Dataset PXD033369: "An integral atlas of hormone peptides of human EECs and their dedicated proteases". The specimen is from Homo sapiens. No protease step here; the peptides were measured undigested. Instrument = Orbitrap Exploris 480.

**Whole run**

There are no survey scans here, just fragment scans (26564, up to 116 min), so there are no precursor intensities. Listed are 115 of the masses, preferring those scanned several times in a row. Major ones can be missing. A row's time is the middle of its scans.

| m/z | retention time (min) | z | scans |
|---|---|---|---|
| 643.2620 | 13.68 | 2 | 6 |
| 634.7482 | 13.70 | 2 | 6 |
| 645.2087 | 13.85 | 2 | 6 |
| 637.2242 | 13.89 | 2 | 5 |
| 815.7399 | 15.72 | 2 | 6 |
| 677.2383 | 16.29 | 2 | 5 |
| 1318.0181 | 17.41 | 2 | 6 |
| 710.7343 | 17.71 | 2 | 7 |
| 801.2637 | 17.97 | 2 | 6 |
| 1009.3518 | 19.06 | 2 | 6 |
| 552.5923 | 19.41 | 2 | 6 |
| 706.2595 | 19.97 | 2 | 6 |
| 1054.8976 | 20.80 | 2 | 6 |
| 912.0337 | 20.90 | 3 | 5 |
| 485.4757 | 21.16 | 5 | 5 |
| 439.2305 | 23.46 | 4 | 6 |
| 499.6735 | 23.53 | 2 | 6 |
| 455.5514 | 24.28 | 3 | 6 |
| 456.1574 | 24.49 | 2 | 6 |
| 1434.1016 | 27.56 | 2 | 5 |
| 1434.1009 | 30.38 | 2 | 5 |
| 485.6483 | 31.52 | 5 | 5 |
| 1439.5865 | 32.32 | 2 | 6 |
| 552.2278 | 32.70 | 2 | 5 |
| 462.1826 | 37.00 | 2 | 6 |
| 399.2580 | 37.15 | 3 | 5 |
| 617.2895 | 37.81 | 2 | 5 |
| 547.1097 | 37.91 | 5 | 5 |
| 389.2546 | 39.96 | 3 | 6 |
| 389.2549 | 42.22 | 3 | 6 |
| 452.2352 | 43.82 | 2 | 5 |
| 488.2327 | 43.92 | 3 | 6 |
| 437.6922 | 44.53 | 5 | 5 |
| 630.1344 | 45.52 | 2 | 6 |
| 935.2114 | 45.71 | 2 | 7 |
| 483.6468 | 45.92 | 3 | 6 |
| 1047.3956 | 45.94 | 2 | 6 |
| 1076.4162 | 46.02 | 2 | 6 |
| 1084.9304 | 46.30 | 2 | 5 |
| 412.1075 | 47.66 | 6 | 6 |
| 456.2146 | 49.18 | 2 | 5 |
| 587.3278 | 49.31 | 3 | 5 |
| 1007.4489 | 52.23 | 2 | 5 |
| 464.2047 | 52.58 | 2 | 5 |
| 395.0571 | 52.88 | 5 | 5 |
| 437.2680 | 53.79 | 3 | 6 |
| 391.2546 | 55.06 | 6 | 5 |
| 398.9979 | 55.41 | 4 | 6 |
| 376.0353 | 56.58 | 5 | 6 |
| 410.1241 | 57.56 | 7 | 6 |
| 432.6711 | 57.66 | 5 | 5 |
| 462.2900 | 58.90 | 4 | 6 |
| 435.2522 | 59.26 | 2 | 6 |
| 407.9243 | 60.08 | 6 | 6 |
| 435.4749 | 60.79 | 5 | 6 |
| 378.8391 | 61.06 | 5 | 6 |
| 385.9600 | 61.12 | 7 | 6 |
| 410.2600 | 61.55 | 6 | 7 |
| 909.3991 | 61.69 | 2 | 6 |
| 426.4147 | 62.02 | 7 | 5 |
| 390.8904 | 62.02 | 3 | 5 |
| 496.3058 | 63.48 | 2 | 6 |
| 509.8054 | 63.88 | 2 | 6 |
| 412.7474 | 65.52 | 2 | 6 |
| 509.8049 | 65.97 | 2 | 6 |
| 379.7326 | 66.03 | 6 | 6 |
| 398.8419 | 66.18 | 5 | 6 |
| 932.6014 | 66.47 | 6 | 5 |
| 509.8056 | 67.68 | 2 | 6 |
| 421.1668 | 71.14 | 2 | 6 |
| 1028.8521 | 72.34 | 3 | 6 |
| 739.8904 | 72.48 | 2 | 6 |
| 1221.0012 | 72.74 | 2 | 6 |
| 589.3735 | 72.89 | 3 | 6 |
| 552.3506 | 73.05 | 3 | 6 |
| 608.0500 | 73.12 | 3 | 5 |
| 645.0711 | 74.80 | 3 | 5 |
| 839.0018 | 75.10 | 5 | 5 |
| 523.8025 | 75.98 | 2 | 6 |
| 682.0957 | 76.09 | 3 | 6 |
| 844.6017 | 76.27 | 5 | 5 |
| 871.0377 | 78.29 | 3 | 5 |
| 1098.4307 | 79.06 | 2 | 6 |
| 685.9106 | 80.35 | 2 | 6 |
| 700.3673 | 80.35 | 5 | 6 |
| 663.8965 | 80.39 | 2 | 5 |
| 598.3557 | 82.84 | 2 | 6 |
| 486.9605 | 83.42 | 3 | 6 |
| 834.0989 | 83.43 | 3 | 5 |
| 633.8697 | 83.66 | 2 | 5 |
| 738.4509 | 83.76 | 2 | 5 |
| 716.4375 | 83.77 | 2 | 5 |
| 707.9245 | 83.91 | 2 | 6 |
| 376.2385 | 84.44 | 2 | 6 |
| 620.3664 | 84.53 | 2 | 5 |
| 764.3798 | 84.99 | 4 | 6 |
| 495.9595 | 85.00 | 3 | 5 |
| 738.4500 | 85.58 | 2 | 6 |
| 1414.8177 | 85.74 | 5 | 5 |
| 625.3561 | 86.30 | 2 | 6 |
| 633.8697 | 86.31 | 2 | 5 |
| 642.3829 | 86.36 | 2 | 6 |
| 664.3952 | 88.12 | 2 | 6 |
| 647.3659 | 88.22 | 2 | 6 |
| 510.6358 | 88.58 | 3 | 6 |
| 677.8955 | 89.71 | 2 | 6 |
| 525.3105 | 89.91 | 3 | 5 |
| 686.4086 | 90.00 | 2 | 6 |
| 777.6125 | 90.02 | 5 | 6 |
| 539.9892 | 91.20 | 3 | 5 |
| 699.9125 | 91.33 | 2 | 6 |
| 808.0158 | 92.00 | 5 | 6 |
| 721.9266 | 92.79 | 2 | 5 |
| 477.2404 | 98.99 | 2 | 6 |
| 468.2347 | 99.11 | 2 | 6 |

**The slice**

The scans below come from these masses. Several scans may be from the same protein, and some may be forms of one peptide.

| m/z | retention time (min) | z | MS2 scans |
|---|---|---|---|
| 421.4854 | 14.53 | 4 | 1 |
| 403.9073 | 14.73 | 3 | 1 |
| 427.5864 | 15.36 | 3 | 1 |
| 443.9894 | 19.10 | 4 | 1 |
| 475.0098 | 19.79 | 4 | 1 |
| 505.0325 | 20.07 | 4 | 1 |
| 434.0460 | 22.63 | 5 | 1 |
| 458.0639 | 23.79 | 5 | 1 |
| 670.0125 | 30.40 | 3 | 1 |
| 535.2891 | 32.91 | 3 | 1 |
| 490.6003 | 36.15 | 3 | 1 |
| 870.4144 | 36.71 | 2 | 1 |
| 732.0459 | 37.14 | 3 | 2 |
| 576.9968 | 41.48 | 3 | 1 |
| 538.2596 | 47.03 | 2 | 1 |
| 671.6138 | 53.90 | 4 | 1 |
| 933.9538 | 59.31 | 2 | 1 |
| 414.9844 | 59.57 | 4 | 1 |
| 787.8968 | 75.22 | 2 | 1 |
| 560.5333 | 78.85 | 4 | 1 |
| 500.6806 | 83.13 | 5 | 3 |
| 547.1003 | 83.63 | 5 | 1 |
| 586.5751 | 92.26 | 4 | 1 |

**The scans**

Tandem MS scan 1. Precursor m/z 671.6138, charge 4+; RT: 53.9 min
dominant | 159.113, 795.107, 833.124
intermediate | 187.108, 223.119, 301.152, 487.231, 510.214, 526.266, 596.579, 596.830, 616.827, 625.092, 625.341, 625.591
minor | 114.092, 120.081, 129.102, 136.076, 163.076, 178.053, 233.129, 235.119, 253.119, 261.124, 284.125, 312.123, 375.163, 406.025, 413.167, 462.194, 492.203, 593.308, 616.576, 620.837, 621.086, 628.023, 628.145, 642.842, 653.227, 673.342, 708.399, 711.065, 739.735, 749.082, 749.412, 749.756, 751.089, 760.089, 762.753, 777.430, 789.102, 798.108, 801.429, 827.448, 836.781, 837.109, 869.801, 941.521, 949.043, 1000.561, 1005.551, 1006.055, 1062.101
What it could be:
- SVNPYLQGQRLDNVVAKKSVPHFS (prob. 0.90)
Source protein: Neuroendocrine protein 7B2 (SCG5, P05408)
Ions assigned: 253.119 is y2 | 487.231 is y4 | 801.429 is y7 | 1000.561 is y9 | 941.521 is y17++ | 628.023 is y17+++ | 1005.551 is y18++ | 1062.101 is y19++ | 708.399 is y19+++ | 762.753 is y20+++ | 795.107 is y21+++ | 596.579 is y21++++ | 833.124 is y22+++ | 625.092 is y22++++ | 187.108 is b2 | 301.152 is b3 | 1006.055 is b18++ | 284.125 is b3-NH3 | 159.113 is a2 | 233.129 is int. PY-CO | 235.119 is int. PH | 261.124 is int. PY | 120.081 is F immonium | 136.076 is Y immonium | 596.830 is y21++++ 13C | 625.341 is y22++++ 13C | 625.591 is y22++++ 13C2

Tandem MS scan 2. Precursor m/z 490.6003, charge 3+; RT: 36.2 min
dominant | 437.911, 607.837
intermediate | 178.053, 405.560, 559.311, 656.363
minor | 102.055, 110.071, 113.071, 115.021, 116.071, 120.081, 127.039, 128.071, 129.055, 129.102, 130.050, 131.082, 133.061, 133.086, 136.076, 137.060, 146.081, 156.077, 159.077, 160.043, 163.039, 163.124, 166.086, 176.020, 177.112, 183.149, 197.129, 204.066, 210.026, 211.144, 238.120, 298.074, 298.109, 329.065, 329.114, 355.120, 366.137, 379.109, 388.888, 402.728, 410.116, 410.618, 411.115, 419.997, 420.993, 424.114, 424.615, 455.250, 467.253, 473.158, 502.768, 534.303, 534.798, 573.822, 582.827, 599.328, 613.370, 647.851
What it could be:
- ASPPLAETGAPRRF (prob. 0.99)
Source protein: ProSAAS (PCSK1N, Q9UHG2)
Ions assigned: 166.086 is y1 | 402.728 is y7++ | 467.253 is y8++ | 502.768 is y9++ | 559.311 is y10++ | 607.837 is y11++ | 405.560 is y11+++ | 656.363 is y12++ | 437.911 is y12+++ | 159.077 is b2 | 599.328 is y11-NH3++ | 647.851 is y12-NH3++ | 238.120 is b3-H2O | 131.082 is a2 | 102.055 is E immonium | 120.081 is F immonium

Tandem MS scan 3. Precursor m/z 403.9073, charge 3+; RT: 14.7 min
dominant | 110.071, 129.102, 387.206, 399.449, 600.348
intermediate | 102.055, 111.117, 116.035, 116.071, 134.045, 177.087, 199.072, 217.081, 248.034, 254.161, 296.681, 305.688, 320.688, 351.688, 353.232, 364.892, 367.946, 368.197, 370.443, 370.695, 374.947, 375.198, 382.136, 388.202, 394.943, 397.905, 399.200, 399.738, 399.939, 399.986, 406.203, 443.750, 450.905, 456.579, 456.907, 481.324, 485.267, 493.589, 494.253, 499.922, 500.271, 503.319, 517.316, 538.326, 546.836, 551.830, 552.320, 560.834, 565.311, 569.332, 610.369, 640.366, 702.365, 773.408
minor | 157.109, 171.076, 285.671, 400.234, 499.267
What it could be:
- RPVKEPRGLSA (prob. 0.99)
Source protein: ProSAAS (PCSK1N, Q9UHG2)
Ions assigned: 177.087 is y2 | 600.348 is y6 | 254.161 is b2 | 353.232 is b3 | 481.324 is b4 | 610.369 is b5 | 305.688 is b5++ | 517.316 is b9++ | 560.834 is b10++ | 296.681 is b5-H2O++ | 551.830 is b10-H2O++ | 552.320 is b10-NH3++ | 397.905 is parent-H2O+++ | 102.055 is E immonium

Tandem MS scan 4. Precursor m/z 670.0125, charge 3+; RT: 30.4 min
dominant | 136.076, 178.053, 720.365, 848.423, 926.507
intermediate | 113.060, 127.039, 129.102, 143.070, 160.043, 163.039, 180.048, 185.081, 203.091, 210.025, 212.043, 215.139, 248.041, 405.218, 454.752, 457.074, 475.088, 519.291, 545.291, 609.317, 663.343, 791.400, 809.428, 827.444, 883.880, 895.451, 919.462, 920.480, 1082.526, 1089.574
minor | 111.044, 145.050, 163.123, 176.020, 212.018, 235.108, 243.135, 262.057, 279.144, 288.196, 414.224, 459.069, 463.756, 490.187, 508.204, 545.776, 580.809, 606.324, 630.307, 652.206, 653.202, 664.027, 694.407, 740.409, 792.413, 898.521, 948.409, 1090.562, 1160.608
What it could be:
- ARPVSSAASVYAGAGGSGSRIS (prob. 0.99)
Source protein: Keratin, type I cytoskeletal 18 (KRT18, P05783) (or a close relative)
Ions assigned: 519.291 is y5 | 606.324 is y6 | 663.343 is y7 | 720.365 is y8 | 791.400 is y9 | 848.423 is y10 | 919.462 is y11 | 1082.526 is y12 | 740.409 is b8 | 827.444 is b9 | 414.224 is b9++ | 926.507 is b10 | 463.756 is b10++ | 1089.574 is b11 | 545.291 is b11++ | 1160.608 is b12 | 580.809 is b12++ | 609.317 is b13++ | 895.451 is b20++ | 809.428 is b9-H2O | 405.218 is b9-H2O++ | 454.752 is b10-H2O++ | 235.108 is int. YA | 136.076 is Y immonium

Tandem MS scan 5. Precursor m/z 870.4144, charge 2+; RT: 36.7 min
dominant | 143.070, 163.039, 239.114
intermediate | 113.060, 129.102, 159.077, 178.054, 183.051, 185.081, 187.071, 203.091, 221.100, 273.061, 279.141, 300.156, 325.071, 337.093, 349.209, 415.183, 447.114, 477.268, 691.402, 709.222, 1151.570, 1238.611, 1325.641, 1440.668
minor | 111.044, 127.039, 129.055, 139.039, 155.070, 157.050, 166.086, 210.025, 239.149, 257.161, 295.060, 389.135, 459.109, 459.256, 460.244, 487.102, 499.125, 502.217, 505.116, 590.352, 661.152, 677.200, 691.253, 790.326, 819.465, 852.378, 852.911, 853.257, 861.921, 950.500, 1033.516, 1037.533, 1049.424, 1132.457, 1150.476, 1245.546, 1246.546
What it could be:
- DALDSSNSMQTIQKTT (prob. 0.99)
Source protein: Keratin, type I cytoskeletal 18 (KRT18, P05783) (or a close relative)
Ions assigned: 349.209 is y3 | 477.268 is y4 | 590.352 is y5 | 691.402 is y6 | 819.465 is y7 | 950.500 is y8 | 1037.533 is y9 | 1151.570 is y10 | 1238.611 is y11 | 1325.641 is y12 | 1440.668 is y13 | 187.071 is b2 | 300.156 is b3 | 415.183 is b4 | 502.217 is b5 | 790.326 is b8 | 1049.424 is b10 | 1150.476 is b11 | 459.256 is y4-H2O | 460.244 is y4-NH3 | 1132.457 is b11-H2O | 1245.546 is b12-H2O | 159.077 is a2 | 1246.546 is b12-H2O 13C

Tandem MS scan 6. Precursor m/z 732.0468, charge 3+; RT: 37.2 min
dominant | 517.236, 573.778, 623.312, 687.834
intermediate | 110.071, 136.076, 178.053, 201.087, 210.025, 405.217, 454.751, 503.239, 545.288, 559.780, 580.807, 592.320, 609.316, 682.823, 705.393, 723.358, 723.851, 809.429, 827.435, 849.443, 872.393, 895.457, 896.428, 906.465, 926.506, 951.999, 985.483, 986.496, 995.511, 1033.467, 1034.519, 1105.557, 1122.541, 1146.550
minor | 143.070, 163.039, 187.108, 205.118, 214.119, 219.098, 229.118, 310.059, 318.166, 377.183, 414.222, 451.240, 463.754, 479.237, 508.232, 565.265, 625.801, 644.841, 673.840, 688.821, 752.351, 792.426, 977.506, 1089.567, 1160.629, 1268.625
Compared with scan 4, the neutral mass is about 186.10 Da heavier. The peaks in common include scan 4's b10, b10++, b11, b11++, b12, b12++, b13++ and b20++. Shifted by that mass: scan 4's y5 to 705.393 (y7 here), y6 to 792.426 (y8 here), y7 to 849.443 (y9 here), y8 to 906.465 (y10 here), y9 to 977.506 (y11 here).
What it could be:
- ARPVSSAASVYAGAGGSGSRISVS (prob. 0.99)
Source protein: Keratin, type I cytoskeletal 18 (KRT18, P05783) (or a close relative)
Ions assigned: 205.118 is y2 | 705.393 is y7 | 792.426 is y8 | 849.443 is y9 | 906.465 is y10 | 977.506 is y11 | 1034.519 is y12 | 1105.557 is y13 | 1268.625 is y14 | 827.435 is b9 | 414.222 is b9++ | 926.506 is b10 | 463.754 is b10++ | 1089.567 is b11 | 545.288 is b11++ | 1160.629 is b12 | 580.807 is b12++ | 609.316 is b13++ | 644.841 is b14++ | 895.457 is b20++ | 951.999 is b21++ | 995.511 is b22++ | 187.108 is y2-H2O | 625.801 is y14-H2O++ | 809.429 is b9-H2O | 405.217 is b9-H2O++ | 454.751 is b10-H2O++ | 986.496 is b22-H2O++ | 136.076 is Y immonium
Another precursor seems to contribute: VNQHLC[Carbamidomethyl]GSHLVEA/2 at m/z 732.36, with 214.119 is b2 | 219.098 is y2 | 318.166 is y3 | 479.237 is b4 | 592.320 is b5 | 752.351 is b6 | 872.393 is y8 | 985.483 is y9 | 1033.467 is b9 | 1122.541 is y10 | 1146.550 is b10

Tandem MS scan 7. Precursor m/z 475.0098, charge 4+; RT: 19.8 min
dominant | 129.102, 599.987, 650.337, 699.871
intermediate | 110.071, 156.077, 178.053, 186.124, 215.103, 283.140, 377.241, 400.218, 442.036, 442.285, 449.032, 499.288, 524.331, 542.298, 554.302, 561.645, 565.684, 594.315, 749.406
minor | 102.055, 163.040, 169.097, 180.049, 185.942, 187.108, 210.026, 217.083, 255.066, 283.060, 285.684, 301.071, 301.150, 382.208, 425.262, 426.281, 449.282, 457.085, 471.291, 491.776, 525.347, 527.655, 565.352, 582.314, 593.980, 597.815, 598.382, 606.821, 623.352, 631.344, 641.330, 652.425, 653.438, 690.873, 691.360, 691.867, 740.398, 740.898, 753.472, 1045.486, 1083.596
What it could be:
- VDGKVVSETNDTKVLRH (prob. 0.99)
Source protein: Keratin, type I cytoskeletal 18 (KRT18, P05783) (or a close relative)
Ions assigned: 156.077 is y1 | 425.262 is y3 | 524.331 is y4 | 652.425 is y5 | 753.472 is y6 | 377.241 is y6++ | 491.776 is y8++ | 1083.596 is y9 | 542.298 is y9++ | 606.821 is y10++ | 650.337 is y11++ | 699.871 is y12++ | 749.406 is y13++ | 561.645 is y15+++ | 599.987 is y16+++ | 215.103 is b2 | 400.218 is b4 | 499.288 is b5 | 597.815 is y10-H2O++ | 641.330 is y11-H2O++ | 691.360 is y12-NH3++ | 740.398 is y13-H2O++ | 740.898 is y13-NH3++ | 382.208 is b4-H2O | 187.108 is a2 | 471.291 is a5 | 186.124 is int. GK | 217.083 is int. SE | 301.150 is int. DGK | 102.055 is E immonium | 110.071 is H immonium | 691.867 is y12-NH3++ 13C

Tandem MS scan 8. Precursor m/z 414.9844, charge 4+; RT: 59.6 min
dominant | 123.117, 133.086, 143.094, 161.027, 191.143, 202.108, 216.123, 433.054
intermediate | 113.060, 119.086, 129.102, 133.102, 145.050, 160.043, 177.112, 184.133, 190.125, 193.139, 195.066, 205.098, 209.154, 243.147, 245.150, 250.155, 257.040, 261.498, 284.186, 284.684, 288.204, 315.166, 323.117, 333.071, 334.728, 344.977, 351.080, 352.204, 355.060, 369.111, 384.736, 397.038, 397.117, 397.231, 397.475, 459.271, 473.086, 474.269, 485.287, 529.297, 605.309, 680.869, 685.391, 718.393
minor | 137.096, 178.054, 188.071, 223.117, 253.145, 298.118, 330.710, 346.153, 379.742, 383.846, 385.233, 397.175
What it could be:
- APKSQDLAKIMADIR (prob. 0.90)
Source protein: Keratin, type I cytoskeletal 18 (KRT18, P05783) (or a close relative)
Ions assigned: 288.204 is y2 | 474.269 is y4 | 605.309 is y5 | 718.393 is y6 | 459.271 is y8++ | 680.869 is y12++ | 529.297 is y14+++

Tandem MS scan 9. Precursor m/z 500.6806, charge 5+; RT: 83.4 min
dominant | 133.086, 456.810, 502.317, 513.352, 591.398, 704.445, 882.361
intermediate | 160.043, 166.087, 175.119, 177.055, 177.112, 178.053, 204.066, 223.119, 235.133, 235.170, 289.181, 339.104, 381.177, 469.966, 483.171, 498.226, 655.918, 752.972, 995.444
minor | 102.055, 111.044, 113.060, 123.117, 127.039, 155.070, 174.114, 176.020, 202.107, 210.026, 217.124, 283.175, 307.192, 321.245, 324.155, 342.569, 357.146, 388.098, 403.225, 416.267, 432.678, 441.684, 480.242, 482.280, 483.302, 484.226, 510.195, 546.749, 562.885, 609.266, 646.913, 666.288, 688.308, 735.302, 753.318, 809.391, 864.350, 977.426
What it could be:
- AADHDVGSELPPEGVLGALLRVKR (prob. 0.99)
Source protein: ProSAAS (PCSK1N, Q9UHG2)
Ions assigned: 175.119 is y1 | 456.810 is y8++ | 513.352 is y9++ | 342.569 is y9+++ | 562.885 is y10++ | 591.398 is y11++ | 655.918 is y12++ | 704.445 is y13++ | 469.966 is y13+++ | 752.972 is y14++ | 502.317 is y14+++ | 510.195 is b5 | 609.266 is b6 | 666.288 is b7 | 753.318 is b8 | 882.361 is b9 | 441.684 is b9++ | 995.444 is b10 | 498.226 is b10++ | 546.749 is b11++ | 688.308 is b14++ | 646.913 is y12-H2O++ | 735.302 is b8-H2O | 864.350 is b9-H2O | 432.678 is b9-H2O++ | 977.426 is b10-H2O | 324.155 is int. PPE | 381.177 is int. PPEG | 102.055 is E immonium

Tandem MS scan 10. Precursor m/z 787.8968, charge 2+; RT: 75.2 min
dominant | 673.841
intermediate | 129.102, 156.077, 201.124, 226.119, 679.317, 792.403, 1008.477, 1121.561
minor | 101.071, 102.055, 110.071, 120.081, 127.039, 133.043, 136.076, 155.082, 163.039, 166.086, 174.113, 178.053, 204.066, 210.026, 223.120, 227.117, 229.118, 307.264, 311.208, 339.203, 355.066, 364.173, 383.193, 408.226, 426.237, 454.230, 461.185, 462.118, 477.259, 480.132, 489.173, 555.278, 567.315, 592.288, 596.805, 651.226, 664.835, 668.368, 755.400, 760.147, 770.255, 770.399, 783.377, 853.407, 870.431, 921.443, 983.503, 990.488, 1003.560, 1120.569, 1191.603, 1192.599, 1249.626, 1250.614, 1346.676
What it could be:
- DLPGALSELSDLHAH (prob. 0.99)
Source protein: Hemoglobin subunit alpha (HBA, P01966, Bos taurus) (or a close relative), a common contaminant
Ions assigned: 156.077 is y1 | 227.117 is y2 | 364.173 is y3 | 477.259 is y4 | 592.288 is y5 | 679.317 is y6 | 792.403 is y7 | 921.443 is y8 | 1008.477 is y9 | 1121.561 is y10 | 1192.599 is y11 | 596.805 is y11++ | 1249.626 is y12 | 1346.676 is y13 | 673.841 is y13++ | 229.118 is b2 | 383.193 is b4 | 454.230 is b5 | 567.315 is b6 | 983.503 is b10 | 664.835 is y13-H2O++ | 201.124 is a2 | 426.237 is a5 | 155.082 is int. PG | 226.119 is int. PGA | 339.203 is int. LPGA | 555.278 is int. PGALSE | 102.055 is E immonium | 110.071 is H immonium

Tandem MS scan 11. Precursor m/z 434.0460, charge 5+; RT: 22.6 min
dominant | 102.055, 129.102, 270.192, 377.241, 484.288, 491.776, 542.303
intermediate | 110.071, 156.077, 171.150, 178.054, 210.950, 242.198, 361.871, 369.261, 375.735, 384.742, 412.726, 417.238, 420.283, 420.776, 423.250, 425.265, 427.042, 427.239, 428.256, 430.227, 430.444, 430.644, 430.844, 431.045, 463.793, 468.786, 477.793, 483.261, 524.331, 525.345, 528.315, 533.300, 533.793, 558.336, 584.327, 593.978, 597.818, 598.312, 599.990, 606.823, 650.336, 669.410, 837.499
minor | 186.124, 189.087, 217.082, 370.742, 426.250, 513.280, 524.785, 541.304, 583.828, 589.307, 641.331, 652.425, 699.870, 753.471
Compared with scan 7, the neutral mass is about 269.18 Da heavier. The peaks in common include scan 7's y5, y6, y6++, y8++, y10++, y11++, y12++ and y16+++. Shifted by that mass: scan 7's b2 to 484.288 (b4 here), b4 to 669.410 (b6 here).
What it could be:
- RIVDGKVVSETNDTKVLRH (prob. 0.99)
Source protein: Keratin, type I cytoskeletal 18 (KRT18, P05783) (or a close relative)
Ions assigned: 156.077 is y1 | 425.265 is y3 | 524.331 is y4 | 652.425 is y5 | 753.471 is y6 | 377.241 is y6++ | 491.776 is y8++ | 606.823 is y10++ | 650.336 is y11++ | 699.870 is y12++ | 599.990 is y16+++ | 270.192 is b2 | 369.261 is b3 | 484.288 is b4 | 541.304 is b5 | 669.410 is b6 | 384.742 is b7++ | 477.793 is b9++ | 542.303 is b10++ | 361.871 is b10+++ | 483.261 is y8-NH3++ | 597.818 is y10-H2O++ | 598.312 is y10-NH3++ | 641.331 is y11-H2O++ | 375.735 is b7-H2O++ | 468.786 is b9-H2O++ | 533.300 is b10-H2O++ | 533.793 is b10-NH3++ | 583.828 is b11-H2O++ | 584.327 is b11-NH3++ | 242.198 is a2 | 430.444 is parent-H2O^5 | 430.644 is parent-NH3^5 | 186.124 is int. GK | 189.087 is int. SE-CO | 217.082 is int. SE | 102.055 is E immonium | 110.071 is H immonium | 430.844 is parent-NH3^5 13C | 431.045 is parent-NH3^5 13C2

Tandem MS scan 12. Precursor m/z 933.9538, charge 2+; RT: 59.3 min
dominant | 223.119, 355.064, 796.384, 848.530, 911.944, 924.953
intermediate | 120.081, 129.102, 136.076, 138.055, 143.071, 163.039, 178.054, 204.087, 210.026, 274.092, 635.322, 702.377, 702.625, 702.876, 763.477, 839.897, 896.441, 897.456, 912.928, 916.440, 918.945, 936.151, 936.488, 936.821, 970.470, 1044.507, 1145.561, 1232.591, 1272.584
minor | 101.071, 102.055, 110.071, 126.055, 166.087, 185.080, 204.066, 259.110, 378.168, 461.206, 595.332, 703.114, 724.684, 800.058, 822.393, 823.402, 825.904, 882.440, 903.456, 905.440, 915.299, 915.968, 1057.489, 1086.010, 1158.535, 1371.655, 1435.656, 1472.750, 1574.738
What it could be:
- [Acetyl]-SFTTRSTFSTNYRSLG (prob. 0.99)
Source protein: Keratin, type I cytoskeletal 18 (KRT18, P05783) (or a close relative)
Ions assigned: 897.456 is y8 | 1044.507 is y9 | 1145.561 is y10 | 1232.591 is y11 | 378.168 is b3 | 635.322 is b5 | 823.402 is b7 | 970.470 is b8 | 1057.489 is b9 | 1158.535 is b10 | 1272.584 is b11 | 1435.656 is b12 | 796.384 is b13++ | 839.897 is b14++ | 896.441 is b15++ | 1371.655 is y12-NH3 | 259.110 is b2-H2O | 461.206 is b4-H2O | 1574.738 is b13-NH3 | 102.055 is a1 | 924.953 is parent-H2O++ | 120.081 is F immonium | 136.076 is Y immonium

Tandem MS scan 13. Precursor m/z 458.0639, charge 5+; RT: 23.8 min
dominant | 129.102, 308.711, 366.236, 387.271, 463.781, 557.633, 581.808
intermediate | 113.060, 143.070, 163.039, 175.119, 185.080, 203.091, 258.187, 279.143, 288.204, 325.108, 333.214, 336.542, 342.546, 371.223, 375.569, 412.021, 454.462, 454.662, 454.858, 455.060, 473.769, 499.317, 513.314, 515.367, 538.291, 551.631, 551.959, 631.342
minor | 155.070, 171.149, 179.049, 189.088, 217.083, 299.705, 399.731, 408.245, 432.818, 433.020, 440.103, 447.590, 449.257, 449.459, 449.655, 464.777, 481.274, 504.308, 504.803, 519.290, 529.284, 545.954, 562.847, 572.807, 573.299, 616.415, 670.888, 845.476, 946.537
What it could be:
- TRRIVDGKVVSETNDTKVLR (prob. 0.99)
Source protein: Keratin, type I cytoskeletal 18 (KRT18, P05783) (or a close relative)
Ions assigned: 175.119 is y1 | 288.204 is y2 | 387.271 is y3 | 515.367 is y4 | 258.187 is y4++ | 616.415 is y5 | 308.711 is y5++ | 946.537 is y8 | 473.769 is y8++ | 538.291 is y9++ | 581.808 is y10++ | 631.342 is y11++ | 371.223 is b6++ | 399.731 is b7++ | 463.781 is b8++ | 513.314 is b9++ | 342.546 is b9+++ | 562.847 is b10++ | 375.569 is b10+++ | 670.888 is b12++ | 447.590 is b12+++ | 481.274 is b13+++ | 519.290 is b14+++ | 557.633 is b15+++ | 299.705 is y5-H2O++ | 529.284 is y9-H2O++ | 572.807 is y10-H2O++ | 573.299 is y10-NH3++ | 504.308 is b9-H2O++ | 504.803 is b9-NH3++ | 454.462 is parent-H2O^5 | 454.662 is parent-NH3^5 | 189.088 is int. SE-CO | 217.083 is int. SE | 454.858 is parent-NH3^5 13C | 455.060 is parent-NH3^5 13C2

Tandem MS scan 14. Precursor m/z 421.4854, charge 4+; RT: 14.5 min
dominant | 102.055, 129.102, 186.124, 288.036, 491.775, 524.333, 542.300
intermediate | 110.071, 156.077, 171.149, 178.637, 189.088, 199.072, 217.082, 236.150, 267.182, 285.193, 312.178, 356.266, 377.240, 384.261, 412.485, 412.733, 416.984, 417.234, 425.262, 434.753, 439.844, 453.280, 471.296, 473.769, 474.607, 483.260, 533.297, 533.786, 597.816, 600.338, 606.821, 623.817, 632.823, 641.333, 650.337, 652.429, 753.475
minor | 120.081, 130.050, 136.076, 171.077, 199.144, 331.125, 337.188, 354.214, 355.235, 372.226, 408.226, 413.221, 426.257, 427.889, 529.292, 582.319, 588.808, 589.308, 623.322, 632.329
Relative to scan 7, this peptide measures about 214.10 Da lighter. Recurring here: scan 7's y4, y5, y6, y6++, y8++, y9++, y10++ and y11++. Shifted by that mass: scan 7's b4 to 186.124 (b2 here), b5 to 285.193 (b3 here).
What it could be:
- GKVVSETNDTKVLRH (prob. 0.99)
Source protein: Keratin, type I cytoskeletal 18 (KRT18, P05783) (or a close relative)
Ions assigned: 156.077 is y1 | 312.178 is y2 | 425.262 is y3 | 524.333 is y4 | 652.429 is y5 | 753.475 is y6 | 377.240 is y6++ | 434.753 is y7++ | 491.775 is y8++ | 542.300 is y9++ | 606.821 is y10++ | 650.337 is y11++ | 186.124 is b2 | 285.193 is b3 | 384.261 is b4 | 471.296 is b5 | 236.150 is b5++ | 600.338 is b6 | 483.260 is y8-NH3++ | 533.297 is y9-H2O++ | 533.786 is y9-NH3++ | 597.816 is y10-H2O++ | 641.333 is y11-H2O++ | 267.182 is b3-H2O | 453.280 is b5-H2O | 356.266 is a4 | 416.984 is parent-H2O++++ | 417.234 is parent-NH3++++ | 171.149 is int. VV-CO | 189.088 is int. SE-CO | 199.072 is int. SE-H2O | 199.144 is int. VV | 217.082 is int. SE | 331.125 is int. TND | 102.055 is E immonium | 110.071 is H immonium

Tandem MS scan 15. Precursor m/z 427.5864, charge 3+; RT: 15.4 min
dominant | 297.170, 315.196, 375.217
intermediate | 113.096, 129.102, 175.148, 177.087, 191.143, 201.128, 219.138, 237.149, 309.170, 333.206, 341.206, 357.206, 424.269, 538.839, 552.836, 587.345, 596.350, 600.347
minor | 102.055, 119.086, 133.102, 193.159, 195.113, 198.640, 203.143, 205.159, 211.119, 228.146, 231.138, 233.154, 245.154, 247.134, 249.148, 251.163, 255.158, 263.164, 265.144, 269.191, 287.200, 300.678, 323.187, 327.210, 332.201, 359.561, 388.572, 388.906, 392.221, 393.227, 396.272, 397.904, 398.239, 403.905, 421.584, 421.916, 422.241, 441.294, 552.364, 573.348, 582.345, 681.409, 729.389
Relative to scan 3, this peptide measures about 71.04 Da heavier. Recurring here: that scan's y2 and y6. Shifted by that mass, divided by the ion's charge: scan 3's b3 to 424.269 (b4 here), b4 to 552.364 (b5 here), b5 to 681.409 (b6 here), b5++ to 341.206 (b6++ here), b9++ to 552.836 (b10++ here).
What it could be:
- ARPVKEPRGLSA (prob. 0.99)
Source protein: ProSAAS (PCSK1N, Q9UHG2)
Ions assigned: 177.087 is y2 | 600.347 is y6 | 300.678 is y6++ | 729.389 is y7 | 403.905 is y11+++ | 228.146 is b2 | 424.269 is b4 | 552.364 is b5 | 681.409 is b6 | 341.206 is b6++ | 552.836 is b10++ | 596.350 is b11++ | 582.345 is y6-H2O | 211.119 is b2-NH3 | 332.201 is b6-H2O++ | 587.345 is b11-H2O++ | 396.272 is a4 | 421.584 is parent-H2O+++ | 421.916 is parent-NH3+++ | 102.055 is E immonium

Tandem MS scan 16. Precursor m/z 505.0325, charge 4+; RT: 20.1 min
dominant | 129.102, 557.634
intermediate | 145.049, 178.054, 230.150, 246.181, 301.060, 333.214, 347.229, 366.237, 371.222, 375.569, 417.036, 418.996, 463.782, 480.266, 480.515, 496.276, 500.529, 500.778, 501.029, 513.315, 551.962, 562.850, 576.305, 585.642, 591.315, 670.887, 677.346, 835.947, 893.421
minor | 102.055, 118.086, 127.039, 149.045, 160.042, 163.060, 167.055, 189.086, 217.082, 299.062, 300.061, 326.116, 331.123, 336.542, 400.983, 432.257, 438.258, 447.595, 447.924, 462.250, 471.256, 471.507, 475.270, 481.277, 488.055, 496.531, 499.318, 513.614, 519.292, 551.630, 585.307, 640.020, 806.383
Against scan 13, the neutral mass is about 269.18 Da lighter. Recurring here: scan 13's b9++, b10++, b10+++, b12++, b12+++, b13+++, b14+++ and b15+++. Moved by the same mass: scan 13's y3 to 118.086 (y1 here), y4 to 246.181 (y2 here), y5 to 347.229 (y3 here), y8 to 677.346 (y6 here).
What it could be:
- TRRIVDGKVVSETNDTKV (prob. 0.99)
Source protein: Keratin, type I cytoskeletal 18 (KRT18, P05783) (or a close relative)
Ions assigned: 118.086 is y1 | 246.181 is y2 | 347.229 is y3 | 576.305 is y5 | 677.346 is y6 | 806.383 is y7 | 893.421 is y8 | 371.222 is b6++ | 463.782 is b8++ | 513.315 is b9++ | 562.850 is b10++ | 375.569 is b10+++ | 670.887 is b12++ | 447.595 is b12+++ | 481.277 is b13+++ | 519.292 is b14+++ | 835.947 is b15++ | 557.634 is b15+++ | 591.315 is b16+++ | 500.529 is parent-H2O++++ | 500.778 is parent-NH3++++ | 189.086 is int. SE-CO | 217.082 is int. SE | 230.150 is int. TK | 331.123 is int. TND | 102.055 is E immonium | 501.029 is parent-NH3++++ 13C

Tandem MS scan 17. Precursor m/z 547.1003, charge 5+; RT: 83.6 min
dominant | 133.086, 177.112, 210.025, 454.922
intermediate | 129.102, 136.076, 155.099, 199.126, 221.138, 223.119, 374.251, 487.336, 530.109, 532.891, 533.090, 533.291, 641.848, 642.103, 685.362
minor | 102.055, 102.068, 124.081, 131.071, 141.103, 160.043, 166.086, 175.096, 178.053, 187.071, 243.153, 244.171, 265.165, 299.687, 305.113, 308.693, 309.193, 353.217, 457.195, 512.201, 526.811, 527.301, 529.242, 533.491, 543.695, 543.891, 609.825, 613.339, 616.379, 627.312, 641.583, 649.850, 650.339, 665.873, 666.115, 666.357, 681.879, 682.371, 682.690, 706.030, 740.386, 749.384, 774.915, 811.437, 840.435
What it could be:
- APKSQDLAKIMADIRAQYDELARK (prob. 0.90)
Source protein: Keratin, type I cytoskeletal 18 (KRT18, P05783) (or a close relative)
Ions assigned: 374.251 is y3 | 487.336 is y4 | 244.171 is y4++ | 616.379 is y5 | 308.693 is y5++ | 681.879 is y11++ | 454.922 is y11+++ | 774.915 is y13++ | 840.435 is y14++ | 532.891 is y23^5 | 627.312 is b6 | 811.437 is b8 | 526.811 is b10++ | 685.362 is b13++ | 613.339 is b17+++ | 706.030 is b19+++ | 129.102 is y1-H2O | 299.687 is y5-H2O++ | 141.103 is a2 | 543.695 is parent-NH3^5 | 102.055 is E immonium | 136.076 is Y immonium | 533.090 is y23^5 13C | 533.291 is y23^5 13C2 | 533.491 is y23^5 13C3

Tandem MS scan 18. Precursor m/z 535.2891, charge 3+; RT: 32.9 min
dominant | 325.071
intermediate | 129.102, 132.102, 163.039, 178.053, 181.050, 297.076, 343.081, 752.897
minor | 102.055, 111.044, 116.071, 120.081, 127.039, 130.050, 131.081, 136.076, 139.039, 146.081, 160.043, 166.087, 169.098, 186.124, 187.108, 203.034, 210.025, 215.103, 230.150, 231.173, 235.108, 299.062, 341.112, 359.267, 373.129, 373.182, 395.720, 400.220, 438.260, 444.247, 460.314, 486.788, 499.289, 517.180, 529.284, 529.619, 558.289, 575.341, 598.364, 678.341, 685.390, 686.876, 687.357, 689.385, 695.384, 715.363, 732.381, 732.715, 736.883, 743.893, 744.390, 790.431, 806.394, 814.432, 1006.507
Compared with scan 7, the neutral mass is about 293.16 Da lighter. Recurring here: that scan's b2, b4 and b5. Moved by the same mass: that scan's y3 to 132.102 (y1 here), y4 to 231.173 (y2 here), y5 to 359.267 (y3 here), y6 to 460.314 (y4 here), y9 to 790.431 (y7 here).
What it could be:
- VDGKVVSETNDTKVL (prob. 0.99)
Source protein: Keratin, type I cytoskeletal 18 (KRT18, P05783) (or a close relative)
Ions assigned: 132.102 is y1 | 231.173 is y2 | 359.267 is y3 | 460.314 is y4 | 575.341 is y5 | 689.385 is y6 | 790.431 is y7 | 395.720 is y7++ | 1006.507 is y9 | 695.384 is y13++ | 752.897 is y14++ | 215.103 is b2 | 400.220 is b4 | 499.289 is b5 | 685.390 is b7 | 814.432 is b8 | 687.357 is b13++ | 736.883 is b14++ | 686.876 is y13-NH3++ | 743.893 is y14-H2O++ | 744.390 is y14-NH3++ | 678.341 is b13-H2O++ | 187.108 is a2 | 529.284 is parent-H2O+++ | 529.619 is parent-NH3+++ | 444.247 is int. DTKV | 102.055 is E immonium

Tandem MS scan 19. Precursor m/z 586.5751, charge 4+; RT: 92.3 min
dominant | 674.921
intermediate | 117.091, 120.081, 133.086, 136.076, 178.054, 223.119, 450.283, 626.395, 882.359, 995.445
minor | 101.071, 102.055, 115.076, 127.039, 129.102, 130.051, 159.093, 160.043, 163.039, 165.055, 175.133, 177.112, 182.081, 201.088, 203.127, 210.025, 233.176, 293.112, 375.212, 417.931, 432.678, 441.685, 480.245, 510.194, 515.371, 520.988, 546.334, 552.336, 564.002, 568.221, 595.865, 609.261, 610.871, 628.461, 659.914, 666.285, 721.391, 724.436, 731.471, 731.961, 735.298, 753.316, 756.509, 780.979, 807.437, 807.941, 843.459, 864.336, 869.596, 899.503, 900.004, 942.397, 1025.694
Compared with scan 9, the neutral mass is about 156.10 Da lighter. The peaks in common include scan 9's b5, b6, b7, b8, b9, b9++ and b10. Moved by the same mass, divided by the ion's charge: scan 9's y13++ to 626.395 (y12++ here), y13+++ to 417.931 (y12+++ here), y14++ to 674.921 (y13++ here), y14+++ to 450.283 (y13+++ here).
What it could be:
- AADHDVGSELPPEGVLGALLRVK (prob. 0.99)
Source protein: ProSAAS (PCSK1N, Q9UHG2)
Ions assigned: 515.371 is y4 | 756.509 is y7 | 869.596 is y8 | 1025.694 is y10 | 626.395 is y12++ | 417.931 is y12+++ | 674.921 is y13++ | 450.283 is y13+++ | 731.471 is y14++ | 510.194 is b5 | 609.261 is b6 | 666.285 is b7 | 753.316 is b8 | 882.359 is b9 | 441.685 is b9++ | 995.445 is b10 | 129.102 is y1-H2O | 735.298 is b8-H2O | 432.678 is b9-H2O++ | 480.245 is int. PPEGV | 102.055 is E immonium

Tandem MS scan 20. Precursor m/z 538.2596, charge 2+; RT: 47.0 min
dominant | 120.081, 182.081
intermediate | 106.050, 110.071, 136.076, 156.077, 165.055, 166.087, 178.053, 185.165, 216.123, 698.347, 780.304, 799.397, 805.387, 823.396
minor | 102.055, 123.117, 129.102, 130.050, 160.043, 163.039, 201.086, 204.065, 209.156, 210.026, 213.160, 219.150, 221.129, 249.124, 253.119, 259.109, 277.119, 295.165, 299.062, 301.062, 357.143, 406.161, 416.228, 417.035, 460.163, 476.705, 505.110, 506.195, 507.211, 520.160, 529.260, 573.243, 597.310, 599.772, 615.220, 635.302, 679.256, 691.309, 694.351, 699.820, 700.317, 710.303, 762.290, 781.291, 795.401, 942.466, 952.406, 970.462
Relative to scan 12, this peptide measures about 791.39 Da lighter. The peaks in common include that scan's b7 and b8. Shifted by that mass: that scan's y9 to 253.119 (y2 here).
What it could be:
- [Acetyl]-SFTTRSTFS (prob. 0.99)
Source protein: Keratin, type I cytoskeletal 18 (KRT18, P05783) (or a close relative)
Ions assigned: 106.050 is y1 | 253.119 is y2 | 698.347 is y6 | 799.397 is y7 | 130.050 is b1 | 277.119 is b2 | 823.396 is b7 | 970.462 is b8 | 259.109 is b2-H2O | 805.387 is b7-H2O | 102.055 is a1 | 249.124 is a2 | 795.401 is a7 | 942.466 is a8 | 120.081 is F immonium

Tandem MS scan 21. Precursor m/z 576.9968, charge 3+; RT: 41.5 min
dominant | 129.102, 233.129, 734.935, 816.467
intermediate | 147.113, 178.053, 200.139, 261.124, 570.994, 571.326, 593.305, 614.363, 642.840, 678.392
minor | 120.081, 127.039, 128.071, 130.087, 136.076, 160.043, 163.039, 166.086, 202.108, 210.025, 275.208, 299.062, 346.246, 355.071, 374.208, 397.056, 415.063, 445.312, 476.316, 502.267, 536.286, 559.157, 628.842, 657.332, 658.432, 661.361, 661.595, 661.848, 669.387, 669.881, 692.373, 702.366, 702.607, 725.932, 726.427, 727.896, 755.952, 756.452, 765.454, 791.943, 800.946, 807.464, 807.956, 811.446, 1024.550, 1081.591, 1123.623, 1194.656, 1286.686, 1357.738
What it could be:
- PYLQGQRLDNVVAKK (prob. 0.99)
Source protein: Neuroendocrine protein 7B2 (SCG5, P05408)
Ions assigned: 147.113 is y1 | 275.208 is y2 | 346.246 is y3 | 445.312 is y4 | 658.432 is y6 | 614.363 is y11++ | 678.392 is y12++ | 734.935 is y13++ | 816.467 is y14++ | 261.124 is b2 | 374.208 is b3 | 502.267 is b4 | 536.286 is b9++ | 593.305 is b10++ | 642.840 is b11++ | 692.373 is b12++ | 727.896 is b13++ | 791.943 is b14++ | 129.102 is y1-H2O | 130.087 is y1-NH3 | 669.387 is y12-H2O++ | 669.881 is y12-NH3++ | 725.932 is y13-H2O++ | 726.427 is y13-NH3++ | 807.464 is y14-H2O++ | 807.956 is y14-NH3++ | 233.129 is a2 | 570.994 is parent-H2O+++ | 571.326 is parent-NH3+++ | 200.139 is int. AK | 136.076 is Y immonium

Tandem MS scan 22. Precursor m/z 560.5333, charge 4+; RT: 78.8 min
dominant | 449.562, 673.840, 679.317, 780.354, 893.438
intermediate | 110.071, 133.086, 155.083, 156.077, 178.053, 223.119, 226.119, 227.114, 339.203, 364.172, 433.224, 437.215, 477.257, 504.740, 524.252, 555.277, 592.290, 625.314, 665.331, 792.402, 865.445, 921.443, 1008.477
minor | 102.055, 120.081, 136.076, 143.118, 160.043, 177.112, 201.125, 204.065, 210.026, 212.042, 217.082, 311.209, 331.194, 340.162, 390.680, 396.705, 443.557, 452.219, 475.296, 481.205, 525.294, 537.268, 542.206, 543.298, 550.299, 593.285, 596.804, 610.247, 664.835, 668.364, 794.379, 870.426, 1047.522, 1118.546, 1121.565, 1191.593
Relative to scan 10, the neutral mass is about 664.33 Da heavier. Shared peaks include that scan's y5, y6, y7, y8, y9, y10, y11++ and y13++. Shifted by that mass: scan 10's b2 to 893.438 (b8 here), b4 to 1047.522 (b10 here), b5 to 1118.546 (b11 here).
What it could be:
- AVEHLDDLPGALSELSDLHAH (prob. 0.99)
Source protein: Hemoglobin subunit alpha (HBA, P01966, Bos taurus) (or a close relative), a common contaminant
Ions assigned: 156.077 is y1 | 227.114 is y2 | 364.172 is y3 | 477.257 is y4 | 592.290 is y5 | 679.317 is y6 | 340.162 is y6++ | 792.402 is y7 | 396.705 is y7++ | 921.443 is y8 | 1008.477 is y9 | 504.740 is y9++ | 1121.565 is y10 | 596.804 is y11++ | 625.314 is y12++ | 673.840 is y13++ | 449.562 is y13+++ | 437.215 is b4 | 550.299 is b5 | 665.331 is b6 | 780.354 is b7 | 390.680 is b7++ | 893.438 is b8 | 1047.522 is b10 | 1118.546 is b11 | 452.219 is y8-H2O++ | 664.835 is y13-H2O++ | 143.118 is a2 | 865.445 is a8 | 155.083 is int. PG | 201.125 is int. LS | 217.082 is int. SE | 226.119 is int. PGA | 339.203 is int. LPGA | 481.205 is int. HLDD | 555.277 is int. PGALSE | 102.055 is E immonium | 110.071 is H immonium

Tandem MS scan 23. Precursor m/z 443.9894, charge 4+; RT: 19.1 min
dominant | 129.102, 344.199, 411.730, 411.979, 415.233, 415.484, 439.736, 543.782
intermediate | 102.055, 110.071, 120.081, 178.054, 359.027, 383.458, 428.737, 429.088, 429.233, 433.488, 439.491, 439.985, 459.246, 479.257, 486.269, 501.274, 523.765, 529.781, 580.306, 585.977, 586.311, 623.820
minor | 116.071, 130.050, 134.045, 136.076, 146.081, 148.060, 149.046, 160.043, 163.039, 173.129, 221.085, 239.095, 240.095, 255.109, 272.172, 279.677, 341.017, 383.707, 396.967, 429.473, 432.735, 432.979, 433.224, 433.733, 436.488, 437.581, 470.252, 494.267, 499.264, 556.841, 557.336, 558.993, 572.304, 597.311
What it could be:
- DRVRSLETENRRLE (prob. 0.99)
Source protein: Keratin, type I cytoskeletal 18 (KRT18, P05783) (or a close relative)
Ions assigned: 148.060 is y1 | 344.199 is y5++ | 459.246 is y7++ | 523.765 is y8++ | 580.306 is y9++ | 623.820 is y10++ | 501.274 is y12+++ | 415.233 is y13++++ | 428.737 is b7++ | 479.257 is b8++ | 543.782 is b9++ | 130.050 is y1-H2O | 255.109 is b2-NH3 | 597.311 is b5-NH3 | 470.252 is b8-H2O++ | 439.491 is parent-H2O++++ | 439.736 is parent-NH3++++ | 486.269 is int. RSLE | 102.055 is E immonium | 415.484 is y13++++ 13C | 439.985 is parent-NH3++++ 13C

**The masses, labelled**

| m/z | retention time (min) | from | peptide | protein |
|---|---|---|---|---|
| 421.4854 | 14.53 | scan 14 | GKVVSETNDTKVLRH | KRT18 (or a close relative) |
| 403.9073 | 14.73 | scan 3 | RPVKEPRGLSA | PCSK1N |
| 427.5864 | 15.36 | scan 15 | ARPVKEPRGLSA | PCSK1N |
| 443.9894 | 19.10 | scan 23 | DRVRSLETENRRLE | KRT18 (or a close relative) |
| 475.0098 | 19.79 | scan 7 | VDGKVVSETNDTKVLRH | KRT18 (or a close relative) |
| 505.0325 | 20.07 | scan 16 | TRRIVDGKVVSETNDTKV | KRT18 (or a close relative) |
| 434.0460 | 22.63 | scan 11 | RIVDGKVVSETNDTKVLRH | KRT18 (or a close relative) |
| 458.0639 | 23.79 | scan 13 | TRRIVDGKVVSETNDTKVLR | KRT18 (or a close relative) |
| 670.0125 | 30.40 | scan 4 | ARPVSSAASVYAGAGGSGSRIS | KRT18 (or a close relative) |
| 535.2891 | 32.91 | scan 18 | VDGKVVSETNDTKVL | KRT18 (or a close relative) |
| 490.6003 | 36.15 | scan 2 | ASPPLAETGAPRRF | PCSK1N |
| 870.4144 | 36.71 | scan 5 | DALDSSNSMQTIQKTT | KRT18 (or a close relative) |
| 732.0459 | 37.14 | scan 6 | ARPVSSAASVYAGAGGSGSRISVS | KRT18 (or a close relative) |
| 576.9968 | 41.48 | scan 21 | PYLQGQRLDNVVAKK | SCG5 |
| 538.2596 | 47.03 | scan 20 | [Acetyl]-SFTTRSTFS | KRT18 (or a close relative) |
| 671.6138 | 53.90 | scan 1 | SVNPYLQGQRLDNVVAKKSVPHFS | SCG5 |
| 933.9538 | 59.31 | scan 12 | [Acetyl]-SFTTRSTFSTNYRSLG | KRT18 (or a close relative) |
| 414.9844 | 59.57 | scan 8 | APKSQDLAKIMADIR | KRT18 (or a close relative) |
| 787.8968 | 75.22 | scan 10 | DLPGALSELSDLHAH | HBA of Bos taurus (or a close relative), a contaminant |
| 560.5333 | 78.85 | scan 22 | AVEHLDDLPGALSELSDLHAH | HBA of Bos taurus (or a close relative), a contaminant |
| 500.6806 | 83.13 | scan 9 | AADHDVGSELPPEGVLGALLRVKR | PCSK1N |
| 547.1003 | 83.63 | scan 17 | APKSQDLAKIMADIRAQYDELARK | KRT18 (or a close relative) |
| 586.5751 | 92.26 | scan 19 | AADHDVGSELPPEGVLGALLRVK | PCSK1N |

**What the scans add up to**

- Scans 1 and 21: 2 peptides of Neuroendocrine protein 7B2 (SCG5, P05408). These scans cover residues 182-205 of its 212 residues.
- Scans 2, 3, 9, 15 and 19: 5 peptides of ProSAAS (PCSK1N, Q9UHG2). These scans cover residues 34-59 and 221-244 of its 260 residues.
- Scans 4, 5, 6, 7, 8, 11, 12, 13, 14, 16, 17, 18, 20 and 23: 14 peptides of Keratin, type I cytoskeletal 18 (KRT18, P05783). These scans cover residues 2-17, 26-49, 96-109, 239-262 and 394-430 of its 430 residues.
- Scans 10 and 22: 2 peptides of Hemoglobin subunit alpha (HBA, P01966, Bos taurus), a common contaminant. These scans cover residues 70-90 of its 142 residues.